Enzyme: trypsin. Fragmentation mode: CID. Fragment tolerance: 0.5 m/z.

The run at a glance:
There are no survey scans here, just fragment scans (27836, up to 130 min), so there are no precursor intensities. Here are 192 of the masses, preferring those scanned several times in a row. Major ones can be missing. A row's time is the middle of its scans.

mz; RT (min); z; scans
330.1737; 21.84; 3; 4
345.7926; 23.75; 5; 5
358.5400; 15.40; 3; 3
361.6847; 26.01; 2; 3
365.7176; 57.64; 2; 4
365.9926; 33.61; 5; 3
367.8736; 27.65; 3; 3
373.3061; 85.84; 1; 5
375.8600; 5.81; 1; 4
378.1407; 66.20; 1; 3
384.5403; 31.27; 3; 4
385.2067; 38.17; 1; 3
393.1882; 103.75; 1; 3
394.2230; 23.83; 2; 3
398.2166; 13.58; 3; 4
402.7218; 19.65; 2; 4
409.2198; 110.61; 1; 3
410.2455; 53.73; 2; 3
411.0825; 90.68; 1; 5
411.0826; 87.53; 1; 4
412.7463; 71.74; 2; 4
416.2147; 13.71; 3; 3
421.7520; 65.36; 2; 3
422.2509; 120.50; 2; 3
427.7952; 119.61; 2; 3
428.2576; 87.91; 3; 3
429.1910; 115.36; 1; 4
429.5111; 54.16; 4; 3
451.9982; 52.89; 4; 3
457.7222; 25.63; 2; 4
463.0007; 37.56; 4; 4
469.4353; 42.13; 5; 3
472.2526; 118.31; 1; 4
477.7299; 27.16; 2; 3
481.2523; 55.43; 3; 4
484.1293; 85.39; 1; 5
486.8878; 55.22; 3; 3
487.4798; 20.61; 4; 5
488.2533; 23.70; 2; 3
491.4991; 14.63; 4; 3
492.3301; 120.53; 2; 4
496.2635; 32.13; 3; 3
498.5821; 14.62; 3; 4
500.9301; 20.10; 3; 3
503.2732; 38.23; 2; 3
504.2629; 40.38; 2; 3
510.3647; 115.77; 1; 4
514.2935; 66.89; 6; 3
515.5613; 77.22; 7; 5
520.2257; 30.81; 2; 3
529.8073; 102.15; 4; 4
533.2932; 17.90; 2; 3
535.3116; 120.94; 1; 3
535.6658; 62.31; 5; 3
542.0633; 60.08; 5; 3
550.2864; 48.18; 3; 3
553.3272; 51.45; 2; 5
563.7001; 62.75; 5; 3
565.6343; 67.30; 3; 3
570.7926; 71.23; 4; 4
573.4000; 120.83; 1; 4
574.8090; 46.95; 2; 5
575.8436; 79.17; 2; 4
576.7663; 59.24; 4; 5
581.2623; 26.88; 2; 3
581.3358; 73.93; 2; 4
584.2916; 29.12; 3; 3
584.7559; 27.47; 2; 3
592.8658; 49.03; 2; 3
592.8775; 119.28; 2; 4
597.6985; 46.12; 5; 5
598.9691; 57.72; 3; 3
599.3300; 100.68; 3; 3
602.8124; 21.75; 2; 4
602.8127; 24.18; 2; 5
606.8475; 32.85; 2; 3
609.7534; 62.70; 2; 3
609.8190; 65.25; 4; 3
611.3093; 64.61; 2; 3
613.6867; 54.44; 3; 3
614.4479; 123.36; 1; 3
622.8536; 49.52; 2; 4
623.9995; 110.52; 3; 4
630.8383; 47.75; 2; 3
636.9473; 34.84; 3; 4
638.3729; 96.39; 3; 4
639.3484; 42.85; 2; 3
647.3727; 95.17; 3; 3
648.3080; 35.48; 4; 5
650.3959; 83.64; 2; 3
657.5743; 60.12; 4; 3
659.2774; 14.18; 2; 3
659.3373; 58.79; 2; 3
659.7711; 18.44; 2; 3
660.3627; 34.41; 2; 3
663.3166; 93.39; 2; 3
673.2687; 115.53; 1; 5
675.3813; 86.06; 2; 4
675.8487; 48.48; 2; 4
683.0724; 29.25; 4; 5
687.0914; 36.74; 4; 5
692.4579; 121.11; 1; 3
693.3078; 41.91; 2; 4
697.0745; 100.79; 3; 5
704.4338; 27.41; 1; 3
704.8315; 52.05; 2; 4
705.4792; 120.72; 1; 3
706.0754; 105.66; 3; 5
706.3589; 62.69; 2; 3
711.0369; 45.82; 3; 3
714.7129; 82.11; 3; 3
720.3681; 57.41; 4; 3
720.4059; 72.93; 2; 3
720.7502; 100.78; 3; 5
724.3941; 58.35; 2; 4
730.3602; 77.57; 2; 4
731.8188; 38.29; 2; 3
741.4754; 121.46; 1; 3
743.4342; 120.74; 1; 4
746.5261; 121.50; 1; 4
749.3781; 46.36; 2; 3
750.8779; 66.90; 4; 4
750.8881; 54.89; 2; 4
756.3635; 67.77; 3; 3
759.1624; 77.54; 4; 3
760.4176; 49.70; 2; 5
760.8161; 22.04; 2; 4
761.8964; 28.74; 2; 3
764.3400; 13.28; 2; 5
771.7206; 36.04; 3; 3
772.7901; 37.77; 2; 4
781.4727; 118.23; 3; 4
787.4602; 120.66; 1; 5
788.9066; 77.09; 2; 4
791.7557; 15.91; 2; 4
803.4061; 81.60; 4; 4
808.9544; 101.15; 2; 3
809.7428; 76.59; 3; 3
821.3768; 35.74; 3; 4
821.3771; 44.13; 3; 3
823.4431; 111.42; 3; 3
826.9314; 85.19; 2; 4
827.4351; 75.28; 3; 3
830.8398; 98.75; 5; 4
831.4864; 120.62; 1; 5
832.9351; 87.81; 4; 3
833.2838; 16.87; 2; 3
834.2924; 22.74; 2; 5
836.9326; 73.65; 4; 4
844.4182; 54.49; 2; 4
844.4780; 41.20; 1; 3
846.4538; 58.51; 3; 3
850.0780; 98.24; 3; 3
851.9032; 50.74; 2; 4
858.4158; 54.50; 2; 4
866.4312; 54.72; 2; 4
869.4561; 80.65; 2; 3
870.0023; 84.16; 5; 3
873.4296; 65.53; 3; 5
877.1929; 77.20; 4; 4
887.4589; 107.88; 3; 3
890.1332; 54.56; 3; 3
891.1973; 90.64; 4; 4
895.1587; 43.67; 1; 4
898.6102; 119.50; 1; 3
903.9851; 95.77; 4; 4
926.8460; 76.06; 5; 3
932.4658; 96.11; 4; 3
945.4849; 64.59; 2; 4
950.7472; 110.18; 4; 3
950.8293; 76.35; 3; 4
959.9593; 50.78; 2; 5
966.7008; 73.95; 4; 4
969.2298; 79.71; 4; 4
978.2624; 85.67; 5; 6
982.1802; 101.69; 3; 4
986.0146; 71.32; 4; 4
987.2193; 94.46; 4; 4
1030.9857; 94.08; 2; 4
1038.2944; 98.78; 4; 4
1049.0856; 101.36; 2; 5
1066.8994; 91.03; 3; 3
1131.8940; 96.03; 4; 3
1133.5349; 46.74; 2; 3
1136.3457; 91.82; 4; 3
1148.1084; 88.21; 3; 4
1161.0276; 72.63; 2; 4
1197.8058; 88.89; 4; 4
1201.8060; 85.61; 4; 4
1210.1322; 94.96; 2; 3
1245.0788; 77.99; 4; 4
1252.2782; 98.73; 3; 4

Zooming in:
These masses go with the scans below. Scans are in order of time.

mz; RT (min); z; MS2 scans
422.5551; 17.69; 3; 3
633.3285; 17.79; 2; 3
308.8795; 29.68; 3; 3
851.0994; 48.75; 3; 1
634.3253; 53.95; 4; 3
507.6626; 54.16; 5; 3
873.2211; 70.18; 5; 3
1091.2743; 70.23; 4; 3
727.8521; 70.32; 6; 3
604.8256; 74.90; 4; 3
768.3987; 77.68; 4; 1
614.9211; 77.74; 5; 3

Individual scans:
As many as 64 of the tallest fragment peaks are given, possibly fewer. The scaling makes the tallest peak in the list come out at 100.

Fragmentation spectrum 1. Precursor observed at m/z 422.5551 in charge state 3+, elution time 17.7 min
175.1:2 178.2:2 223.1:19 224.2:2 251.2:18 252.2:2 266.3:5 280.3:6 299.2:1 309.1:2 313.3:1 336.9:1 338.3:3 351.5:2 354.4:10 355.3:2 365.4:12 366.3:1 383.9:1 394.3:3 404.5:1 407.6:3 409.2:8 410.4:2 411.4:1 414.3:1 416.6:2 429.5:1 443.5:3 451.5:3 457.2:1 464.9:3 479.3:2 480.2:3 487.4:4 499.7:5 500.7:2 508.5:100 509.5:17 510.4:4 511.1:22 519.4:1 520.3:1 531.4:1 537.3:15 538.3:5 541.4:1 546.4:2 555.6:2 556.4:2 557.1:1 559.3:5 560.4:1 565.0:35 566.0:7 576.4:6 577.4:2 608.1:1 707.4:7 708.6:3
Interpreted peaks: a2 at 223.1, b2 at 251.2, y2 at 338.3, y5++ at 354.4, b7++ or b4 at 365.4, y3 at 409.2, y3 iso1 at 410.4, y7++ at 451.5, b9++ at 464.9, y9++ at 508.5, y4 at 537.3, y4 iso1 at 538.3, b6 at 559.3, b6 iso1 at 560.4, y10++ at 565.0, y5 at 707.4, y5 iso1 at 708.6
What it could be:
* HIGGGHK[Acetyl]QAYR - 99%

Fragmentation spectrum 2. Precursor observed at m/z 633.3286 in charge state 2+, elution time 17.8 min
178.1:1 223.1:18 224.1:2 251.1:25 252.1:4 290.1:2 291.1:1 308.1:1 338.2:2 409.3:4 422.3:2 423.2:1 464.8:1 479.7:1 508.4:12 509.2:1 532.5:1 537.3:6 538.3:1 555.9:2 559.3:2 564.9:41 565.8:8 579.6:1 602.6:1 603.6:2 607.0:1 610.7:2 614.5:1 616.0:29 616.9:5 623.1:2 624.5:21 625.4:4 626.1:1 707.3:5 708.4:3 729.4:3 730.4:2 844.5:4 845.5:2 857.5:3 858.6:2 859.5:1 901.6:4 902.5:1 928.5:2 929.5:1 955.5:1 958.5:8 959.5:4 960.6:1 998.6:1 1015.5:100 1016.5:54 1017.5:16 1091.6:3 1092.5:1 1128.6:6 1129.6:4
The same neutral mass as scan 1, in a different charge state and at about the same time. The peaks in common include that scan's b2, b6, y2, y3, y4, y5, y9++ and y10++.
Interpreted peaks: a2 at 223.1, b2 at 251.1, b3-H2O at 290.1, y2 at 338.2, y3 at 409.3, b5 at 422.3, y9++ at 508.4, y4 at 537.3, y4 iso1 at 538.3, b6 at 559.3, y10++ at 564.9, p-H2O++ at 624.5, y5 at 707.3, y5 iso1 at 708.4, b7 at 729.4, b7 iso1 at 730.4, y6 at 844.5, y6 iso1 at 845.5, b8 at 857.5, b8 iso1 at 858.6, y7 at 901.6, y7 iso1 at 902.5, b9 at 928.5, b9 iso1 at 929.5, y8 at 958.5, y8 iso1 at 959.5, y9 at 1015.5, y9 iso1 at 1016.5, b10 at 1091.6, b10 iso1 at 1092.5, y10 at 1128.6, y10 iso1 at 1129.6
What it could be:
* HIGGGHK[Acetyl]QAYR - 99%

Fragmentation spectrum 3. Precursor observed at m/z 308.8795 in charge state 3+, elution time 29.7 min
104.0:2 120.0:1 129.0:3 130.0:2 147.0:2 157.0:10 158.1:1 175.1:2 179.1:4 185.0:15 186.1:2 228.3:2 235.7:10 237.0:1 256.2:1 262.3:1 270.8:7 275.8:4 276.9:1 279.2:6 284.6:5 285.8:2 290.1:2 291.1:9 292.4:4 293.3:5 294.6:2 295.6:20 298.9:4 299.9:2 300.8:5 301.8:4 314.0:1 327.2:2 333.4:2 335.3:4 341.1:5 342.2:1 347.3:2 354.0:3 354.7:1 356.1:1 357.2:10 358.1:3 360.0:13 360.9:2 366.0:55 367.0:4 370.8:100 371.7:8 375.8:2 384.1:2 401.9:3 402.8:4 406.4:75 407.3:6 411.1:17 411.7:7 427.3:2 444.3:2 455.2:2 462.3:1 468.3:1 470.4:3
Interpreted peaks: a2 at 157.0, b2 at 185.0, y4++ at 235.7, y3 at 357.2, y3 iso1 at 358.1, y7++ at 370.8, y8++ at 406.4, b5 at 455.2, y4 at 470.4
What it could be:
* LAAAKLPIK - 99%

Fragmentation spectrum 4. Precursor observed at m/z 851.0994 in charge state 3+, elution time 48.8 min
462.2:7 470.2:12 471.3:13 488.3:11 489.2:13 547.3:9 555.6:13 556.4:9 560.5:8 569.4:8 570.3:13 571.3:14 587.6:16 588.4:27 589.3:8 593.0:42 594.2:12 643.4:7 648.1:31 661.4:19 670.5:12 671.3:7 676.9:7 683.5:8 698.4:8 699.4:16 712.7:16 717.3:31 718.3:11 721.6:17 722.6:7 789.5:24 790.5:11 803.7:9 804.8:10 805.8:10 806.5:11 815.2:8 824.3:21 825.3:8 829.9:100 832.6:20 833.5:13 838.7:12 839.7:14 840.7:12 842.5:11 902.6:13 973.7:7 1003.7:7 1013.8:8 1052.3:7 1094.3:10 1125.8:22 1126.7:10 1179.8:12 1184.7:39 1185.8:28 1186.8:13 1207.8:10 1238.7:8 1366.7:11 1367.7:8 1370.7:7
Interpreted peaks: y5 at 547.3, y11++ at 593.0, y6-H2O at 643.4, y12-H2O++ at 648.1, y6 at 661.4, y13++ at 721.6, y7 at 789.5, y7 iso1 at 790.5, y8 at 902.6, y9 at 973.7, y18++ at 1052.3, y19++ at 1125.8, b20-H2O++ at 1179.8, y11 at 1184.7, y11 iso1 at 1185.8, b9 at 1238.7, b10 at 1366.7, b10 iso1 at 1367.7
What it could be:
* HYM[Oxidation]QKEIYEQPNAIKNTLTGR as its M+1 isotope - 98%

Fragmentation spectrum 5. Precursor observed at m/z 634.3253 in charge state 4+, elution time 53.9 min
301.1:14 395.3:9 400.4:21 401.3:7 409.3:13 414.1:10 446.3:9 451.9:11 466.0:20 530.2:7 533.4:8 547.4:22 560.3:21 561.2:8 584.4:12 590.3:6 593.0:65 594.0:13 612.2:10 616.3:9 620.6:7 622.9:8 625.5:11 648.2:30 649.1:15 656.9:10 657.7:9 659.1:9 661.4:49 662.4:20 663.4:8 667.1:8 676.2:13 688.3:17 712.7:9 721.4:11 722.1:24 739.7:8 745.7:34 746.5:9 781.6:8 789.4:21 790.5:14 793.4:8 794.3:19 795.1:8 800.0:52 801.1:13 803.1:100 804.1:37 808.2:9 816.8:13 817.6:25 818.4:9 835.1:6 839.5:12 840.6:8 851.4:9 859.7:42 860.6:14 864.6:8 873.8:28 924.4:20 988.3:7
Interpreted peaks: b2 at 301.1, b6++ at 409.3, b3-H2O at 414.1, y4 at 446.3, y8++ at 451.9, b7++ at 466.0, y5 at 547.4, b4 at 560.3, b4 iso1 at 561.2, y11++ at 593.0, y12++ at 656.9, y6 at 661.4, y6 iso1 at 662.4, b10++ at 676.2, b5 at 688.3, y13++ at 721.4, y19+++ at 745.7, b12++ at 781.6, y7 at 789.4, y7 iso1 at 790.5, y20+++ at 800.0, y14++ at 803.1, y15++ at 859.7, b14++ at 873.8, y17++ at 988.3
What it could be:
* HYMQKEIYEQPNAIKNTLTGR - 99%

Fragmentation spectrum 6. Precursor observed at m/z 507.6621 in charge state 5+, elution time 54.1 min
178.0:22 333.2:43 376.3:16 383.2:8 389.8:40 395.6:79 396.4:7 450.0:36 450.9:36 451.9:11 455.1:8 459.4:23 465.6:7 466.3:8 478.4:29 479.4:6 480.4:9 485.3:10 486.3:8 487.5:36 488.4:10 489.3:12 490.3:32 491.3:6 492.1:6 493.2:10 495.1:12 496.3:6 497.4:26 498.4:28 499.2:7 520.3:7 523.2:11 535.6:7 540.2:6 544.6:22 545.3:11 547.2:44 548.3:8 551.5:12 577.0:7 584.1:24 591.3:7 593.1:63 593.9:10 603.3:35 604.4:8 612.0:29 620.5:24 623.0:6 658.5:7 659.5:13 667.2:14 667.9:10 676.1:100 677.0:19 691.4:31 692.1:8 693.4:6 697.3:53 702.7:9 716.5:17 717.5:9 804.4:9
Same neutral mass as scan 5, in a different charge state and at about the same time. Recurring here: scan 5's b10++, y5 and y11++.
Interpreted peaks: y3 at 333.2, y11+++ or y7++ at 395.6, y9++ at 487.5, y10++ at 544.6, y5 at 547.2, y5 iso1 at 548.3, y11++ at 593.1, b9++ at 612.0, b10++ at 676.1, b17+++ at 697.3
What it could be:
* HYMQKEIYEQPNAIKNTLTGR - 99%

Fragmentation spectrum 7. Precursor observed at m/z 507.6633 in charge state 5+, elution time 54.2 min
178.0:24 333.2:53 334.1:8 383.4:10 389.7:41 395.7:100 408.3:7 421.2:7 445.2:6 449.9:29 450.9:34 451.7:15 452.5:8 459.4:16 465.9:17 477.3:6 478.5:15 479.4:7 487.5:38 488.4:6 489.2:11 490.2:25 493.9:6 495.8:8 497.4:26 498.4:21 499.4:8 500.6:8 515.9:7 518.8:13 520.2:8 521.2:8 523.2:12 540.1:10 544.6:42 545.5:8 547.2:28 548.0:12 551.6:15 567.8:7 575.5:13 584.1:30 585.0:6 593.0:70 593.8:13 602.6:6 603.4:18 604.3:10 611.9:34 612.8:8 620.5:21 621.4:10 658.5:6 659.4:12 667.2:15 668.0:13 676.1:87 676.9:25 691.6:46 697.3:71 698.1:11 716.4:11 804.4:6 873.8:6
Same precursor as scan 6 and at about the same time. The peaks in common include scan 6's b9++, b10++, b17+++, y3, y9++, y10++ and y11++.
Interpreted peaks: y3 at 333.2, y11+++ or y7++ at 395.7, b10+++ at 450.9, b7++ at 465.9, y9++ at 487.5, y10++ at 544.6, y5 or b8++ at 547.2, y11++ at 593.0, b9++ at 611.9, b10++ at 676.1, b17+++ at 697.3
What it could be:
* HYMQKEIYEQPNAIKNTLTGR - 98%

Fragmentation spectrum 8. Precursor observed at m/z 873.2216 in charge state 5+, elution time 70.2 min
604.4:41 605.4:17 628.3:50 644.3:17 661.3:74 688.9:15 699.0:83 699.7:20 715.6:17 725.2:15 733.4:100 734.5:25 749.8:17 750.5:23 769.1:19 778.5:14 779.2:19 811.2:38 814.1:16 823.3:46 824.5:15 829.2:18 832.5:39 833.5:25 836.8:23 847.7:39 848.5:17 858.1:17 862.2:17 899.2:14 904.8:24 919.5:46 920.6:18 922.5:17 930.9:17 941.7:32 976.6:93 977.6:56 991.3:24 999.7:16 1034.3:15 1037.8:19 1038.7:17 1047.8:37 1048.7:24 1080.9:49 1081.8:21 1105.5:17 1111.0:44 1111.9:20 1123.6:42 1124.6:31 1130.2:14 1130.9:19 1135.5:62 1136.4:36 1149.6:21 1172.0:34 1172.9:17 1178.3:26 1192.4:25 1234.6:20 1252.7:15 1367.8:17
Interpreted peaks: y5 at 604.4, y5 iso1 at 605.4, b5 at 644.3, y6 at 733.4, y6 iso1 at 734.5, b21+++ at 823.3, y7 at 832.5, y7 iso1 at 833.5, y8 at 919.5, y8 iso1 at 920.6, b16++ at 941.7, y9 at 976.6, y9 iso1 at 977.6, b18++ at 1047.8, b28+++ at 1080.9, y29+++ at 1111.0, y10 at 1123.6, y10 iso1 at 1124.6, y20++ at 1135.5, y11 at 1252.7
What it could be:
* EDNREFGGKPEDEQLHVLPLYKVSDVDEFGSVEAQEEK - 90%

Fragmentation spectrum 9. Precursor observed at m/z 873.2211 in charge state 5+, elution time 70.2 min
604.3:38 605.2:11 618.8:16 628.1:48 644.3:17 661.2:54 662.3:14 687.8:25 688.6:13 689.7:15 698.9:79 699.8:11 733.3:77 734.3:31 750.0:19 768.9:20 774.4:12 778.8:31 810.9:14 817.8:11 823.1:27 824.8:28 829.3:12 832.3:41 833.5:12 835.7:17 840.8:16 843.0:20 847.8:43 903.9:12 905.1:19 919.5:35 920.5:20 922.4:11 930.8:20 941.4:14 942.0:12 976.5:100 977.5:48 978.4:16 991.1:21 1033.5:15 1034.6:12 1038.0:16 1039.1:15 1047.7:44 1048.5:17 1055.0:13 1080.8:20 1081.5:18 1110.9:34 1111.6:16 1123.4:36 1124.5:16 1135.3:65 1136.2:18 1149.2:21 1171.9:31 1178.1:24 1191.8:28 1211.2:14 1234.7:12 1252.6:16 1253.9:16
Same precursor as scan 8 and at about the same time. The peaks in common include that scan's y6, y7, y8, y9, y10, y11, y20++ and y29+++.
Interpreted peaks: y5 at 604.3, y5 iso1 at 605.2, b5 at 644.3, b12++ at 687.8, y6 at 733.3, y6 iso1 at 734.3, y7 at 832.3, y7 iso1 at 833.5, y8 at 919.5, y8 iso1 at 920.5, b16++ at 941.4, y9 at 976.5, y9 iso1 at 977.5, b9 at 1033.5, b18++ at 1047.7, y29+++ at 1110.9, y10 at 1123.4, y10 iso1 at 1124.5, y20++ at 1135.3, y21++ at 1191.8, y11 at 1252.6
What it could be:
* EDNREFGGKPEDEQLHVLPLYKVSDVDEFGSVEAQEEK - 90%

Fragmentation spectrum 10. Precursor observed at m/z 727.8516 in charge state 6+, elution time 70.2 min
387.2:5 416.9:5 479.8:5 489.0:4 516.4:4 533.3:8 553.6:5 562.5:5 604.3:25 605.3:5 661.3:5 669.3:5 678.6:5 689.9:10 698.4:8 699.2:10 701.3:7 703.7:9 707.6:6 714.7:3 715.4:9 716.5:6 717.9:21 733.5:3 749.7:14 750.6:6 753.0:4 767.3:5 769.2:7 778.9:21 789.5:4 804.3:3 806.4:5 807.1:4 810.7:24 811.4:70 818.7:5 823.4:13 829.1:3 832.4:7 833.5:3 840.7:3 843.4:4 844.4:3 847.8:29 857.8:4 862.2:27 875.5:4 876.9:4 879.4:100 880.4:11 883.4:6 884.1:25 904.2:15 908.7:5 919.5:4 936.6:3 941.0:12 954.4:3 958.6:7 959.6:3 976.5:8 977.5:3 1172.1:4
The same neutral mass as scan 9, at another charge and at about the same time. Shared peaks include that scan's y5, y6, y7, y8 and y9.
Interpreted peaks: y4 at 533.3, y5 at 604.3, y5 iso1 at 605.3, y6-H2O at 715.4, y6 at 733.5, b21+++ at 823.4, y7 at 832.4, y7 iso1 at 833.5, y8 at 919.5, y9 at 976.5, y9 iso1 at 977.5
What it could be:
* EDNREFGGKPEDEQLHVLPLYKVSDVDEFGSVEAQEEK - 90%

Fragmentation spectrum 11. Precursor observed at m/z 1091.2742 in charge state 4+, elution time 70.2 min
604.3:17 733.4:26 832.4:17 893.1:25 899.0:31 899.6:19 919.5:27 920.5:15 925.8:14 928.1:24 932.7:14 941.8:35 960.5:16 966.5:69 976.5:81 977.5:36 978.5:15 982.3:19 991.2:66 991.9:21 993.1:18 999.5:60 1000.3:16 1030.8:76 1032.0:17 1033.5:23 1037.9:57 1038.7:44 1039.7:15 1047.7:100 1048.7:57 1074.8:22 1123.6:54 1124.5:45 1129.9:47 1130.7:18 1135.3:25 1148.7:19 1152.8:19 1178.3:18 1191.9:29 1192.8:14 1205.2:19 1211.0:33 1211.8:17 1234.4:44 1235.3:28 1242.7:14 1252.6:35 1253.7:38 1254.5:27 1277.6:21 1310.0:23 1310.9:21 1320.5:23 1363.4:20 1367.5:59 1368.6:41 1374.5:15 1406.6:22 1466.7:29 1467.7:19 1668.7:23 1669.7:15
Same neutral mass as scan 9, in a different charge state and at about the same time. Recurring here: scan 9's y6, y7, y8, y9, y10, y11, y20++ and y21++.
Interpreted peaks: y5 at 604.3, y6 at 733.4, y7 at 832.4, b23+++ at 899.0, y8 at 919.5, y8 iso1 at 920.5, b24+++ at 928.1, b25+++ at 966.5, y9 at 976.5, y9 iso1 at 977.5, b17++ at 991.2, b26+++ at 999.5, b9 at 1033.5, b18++ at 1047.7, y10 at 1123.6, y10 iso1 at 1124.5, b29+++ at 1129.9, y20++ at 1135.3, b30+++ at 1148.7, b20++ at 1152.8, y21++ at 1191.9, b21++ at 1234.4, y11 at 1252.6, b33+++ at 1253.7, y23++ at 1310.0, y12 at 1367.5, y12 iso1 at 1368.6, b12 at 1374.5, y13 at 1466.7, y13 iso1 at 1467.7, y15 at 1668.7, y15 iso1 at 1669.7
What it could be:
* EDNREFGGKPEDEQLHVLPLYKVSDVDEFGSVEAQEEK - 99%

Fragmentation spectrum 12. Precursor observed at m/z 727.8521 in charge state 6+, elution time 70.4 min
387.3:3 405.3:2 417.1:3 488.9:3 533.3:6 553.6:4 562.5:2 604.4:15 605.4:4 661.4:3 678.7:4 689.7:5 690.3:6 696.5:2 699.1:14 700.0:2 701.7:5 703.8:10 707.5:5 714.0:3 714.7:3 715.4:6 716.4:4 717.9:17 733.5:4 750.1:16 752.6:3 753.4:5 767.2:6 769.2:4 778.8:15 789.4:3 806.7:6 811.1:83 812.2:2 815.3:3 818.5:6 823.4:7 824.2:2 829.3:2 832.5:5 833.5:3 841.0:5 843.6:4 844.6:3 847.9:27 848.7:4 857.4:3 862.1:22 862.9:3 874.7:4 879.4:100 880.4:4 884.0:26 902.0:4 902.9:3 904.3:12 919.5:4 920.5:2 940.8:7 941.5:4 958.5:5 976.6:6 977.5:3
The same neutral mass as scan 9, at another charge and at about the same time. The peaks in common include that scan's y5, y7, y8 and y9.
Interpreted peaks: y3 at 405.3, y4 at 533.3, y5 at 604.4, y5 iso1 at 605.4, y6-H2O at 715.4, y7 at 832.5, y7 iso1 at 833.5, y8 at 919.5, y8 iso1 at 920.5, y9-H2O at 958.5, y9 at 976.6, y9 iso1 at 977.5
What it could be:
* EDNREFGGKPEDEQLHVLPLYKVSDVDEFGSVEAQEEK - 90%

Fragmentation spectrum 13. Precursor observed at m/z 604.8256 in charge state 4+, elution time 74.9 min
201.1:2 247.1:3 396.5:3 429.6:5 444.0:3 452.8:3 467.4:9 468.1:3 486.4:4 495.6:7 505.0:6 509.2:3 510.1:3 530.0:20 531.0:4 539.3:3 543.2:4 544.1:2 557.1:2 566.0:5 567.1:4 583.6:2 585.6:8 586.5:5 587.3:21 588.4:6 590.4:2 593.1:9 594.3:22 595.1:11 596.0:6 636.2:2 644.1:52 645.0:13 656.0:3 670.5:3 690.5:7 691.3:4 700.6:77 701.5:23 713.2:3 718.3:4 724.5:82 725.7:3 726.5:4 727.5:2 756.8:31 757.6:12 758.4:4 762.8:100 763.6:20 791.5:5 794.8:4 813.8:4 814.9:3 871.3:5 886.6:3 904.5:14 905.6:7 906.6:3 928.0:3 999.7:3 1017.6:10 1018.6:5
Interpreted peaks: b2 at 247.1, y12+++ at 467.4, y9++ at 530.0, b10++ at 566.0, y10++ at 594.3, y11++ at 644.1, y12++ at 700.6, y19+++ at 724.5, y6 at 726.5, y13++ at 756.8, y20+++ at 762.8, b7 at 791.5, b8 at 904.5, b8 iso1 at 905.6, b9 at 1017.6, b9 iso1 at 1018.6
What it could be:
* MDTSKLDLILVEGFKHEEIAK - 99%

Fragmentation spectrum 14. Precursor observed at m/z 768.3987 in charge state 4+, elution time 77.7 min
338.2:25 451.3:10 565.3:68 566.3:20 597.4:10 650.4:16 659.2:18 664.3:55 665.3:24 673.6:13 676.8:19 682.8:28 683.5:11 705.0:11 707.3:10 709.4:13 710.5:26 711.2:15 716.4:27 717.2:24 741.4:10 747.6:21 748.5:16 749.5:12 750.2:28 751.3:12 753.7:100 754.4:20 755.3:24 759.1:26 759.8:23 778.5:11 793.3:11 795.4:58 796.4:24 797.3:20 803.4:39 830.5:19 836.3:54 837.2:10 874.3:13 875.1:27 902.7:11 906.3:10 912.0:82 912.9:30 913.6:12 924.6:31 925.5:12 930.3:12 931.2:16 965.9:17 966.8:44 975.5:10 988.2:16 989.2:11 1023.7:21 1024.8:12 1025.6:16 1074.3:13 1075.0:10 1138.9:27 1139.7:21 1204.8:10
Interpreted peaks: y2 at 338.2, y3 at 451.3, y4 at 565.3, y4 iso1 at 566.3, y5 at 664.3, y5 iso1 at 665.3, b13++ at 759.1, y6 at 795.4, y6 iso1 at 796.4, b21+++ at 803.4, b22+++ at 836.3, b24+++ at 912.0, y7 at 924.6, y7 iso1 at 925.5, b17++ at 988.2, b18++ at 1023.7, y8 at 1025.6, b19++ at 1074.3, b20++ at 1138.9
What it could be:
* KIYADKLEQEKVATLEDATEMVNLYR - 90%

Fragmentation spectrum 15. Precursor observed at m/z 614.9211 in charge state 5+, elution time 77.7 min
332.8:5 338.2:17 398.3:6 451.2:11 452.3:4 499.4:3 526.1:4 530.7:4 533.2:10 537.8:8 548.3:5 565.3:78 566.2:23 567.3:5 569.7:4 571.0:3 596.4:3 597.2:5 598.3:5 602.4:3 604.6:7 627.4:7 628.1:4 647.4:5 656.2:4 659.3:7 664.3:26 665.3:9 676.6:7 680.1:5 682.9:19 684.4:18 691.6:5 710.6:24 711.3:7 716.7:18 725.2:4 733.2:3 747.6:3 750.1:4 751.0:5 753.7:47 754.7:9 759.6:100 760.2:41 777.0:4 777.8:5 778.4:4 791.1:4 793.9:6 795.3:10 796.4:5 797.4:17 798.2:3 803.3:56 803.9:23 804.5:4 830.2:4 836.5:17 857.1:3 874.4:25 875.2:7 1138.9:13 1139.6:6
The same neutral mass as scan 14, at another charge and at about the same time. The peaks in common include scan 14's b20++, b21+++, b22+++, y2, y3, y4, y5 and y6.
Interpreted peaks: y2 at 338.2, y3 at 451.2, y3 iso1 at 452.3, y4 at 565.3, y4 iso1 at 566.2, y5 at 664.3, y5 iso1 at 665.3, b18+++ at 682.9, b19+++ at 716.7, y13++ at 777.8, y6 at 795.3, y6 iso1 at 796.4, b21+++ at 803.3, b22+++ at 836.5, b23+++ at 874.4, b20++ at 1138.9
What it could be:
* KIYADKLEQEKVATLEDATEMVNLYR - 90%

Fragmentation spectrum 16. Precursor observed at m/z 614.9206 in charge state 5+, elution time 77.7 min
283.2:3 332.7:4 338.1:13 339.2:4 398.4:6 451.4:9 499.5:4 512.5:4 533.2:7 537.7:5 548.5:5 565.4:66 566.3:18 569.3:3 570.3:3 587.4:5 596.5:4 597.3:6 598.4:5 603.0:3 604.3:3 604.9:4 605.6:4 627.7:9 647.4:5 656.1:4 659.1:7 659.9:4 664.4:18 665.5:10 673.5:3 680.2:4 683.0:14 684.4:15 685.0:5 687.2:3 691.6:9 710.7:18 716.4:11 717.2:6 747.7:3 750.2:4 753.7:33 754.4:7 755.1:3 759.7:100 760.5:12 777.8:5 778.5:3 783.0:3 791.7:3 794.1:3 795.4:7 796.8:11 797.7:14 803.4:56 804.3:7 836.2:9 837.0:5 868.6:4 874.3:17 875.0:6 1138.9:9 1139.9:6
The same neutral mass as scan 14, at another charge and at about the same time. Shared peaks include scan 14's b20++, b21+++, b22+++, y2, y3, y4, y5 and y6.
Interpreted peaks: y5++ at 332.7, y2 at 338.1, y3 at 451.4, y4 at 565.4, y4 iso1 at 566.3, y5-NH3 at 647.4, y5 at 664.4, y5 iso1 at 665.5, b18+++ at 683.0, b19+++ at 716.4, b20+++ at 759.7, y13++ at 777.8, y6 at 795.4, b21+++ at 803.4, b22+++ at 836.2, b23+++ at 874.3, b20++ at 1138.9
What it could be:
* KIYADKLEQEKVATLEDATEMVNLYR - 90%

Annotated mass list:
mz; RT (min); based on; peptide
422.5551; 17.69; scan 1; HIGGGHK[Acetyl]QAYR
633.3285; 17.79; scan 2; HIGGGHK[Acetyl]QAYR
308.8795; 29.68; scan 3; LAAAKLPIK
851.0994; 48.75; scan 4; HYM[Oxidation]QKEIYEQPNAIKNTLTGR as its M+1 isotope
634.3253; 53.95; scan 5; HYMQKEIYEQPNAIKNTLTGR
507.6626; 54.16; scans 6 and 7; HYMQKEIYEQPNAIKNTLTGR
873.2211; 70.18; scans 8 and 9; EDNREFGGKPEDEQLHVLPLYKVSDVDEFGSVEAQEEK
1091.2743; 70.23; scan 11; EDNREFGGKPEDEQLHVLPLYKVSDVDEFGSVEAQEEK
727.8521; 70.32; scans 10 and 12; EDNREFGGKPEDEQLHVLPLYKVSDVDEFGSVEAQEEK
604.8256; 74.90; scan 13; MDTSKLDLILVEGFKHEEIAK
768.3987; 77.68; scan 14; KIYADKLEQEKVATLEDATEMVNLYR
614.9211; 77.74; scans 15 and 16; KIYADKLEQEKVATLEDATEMVNLYR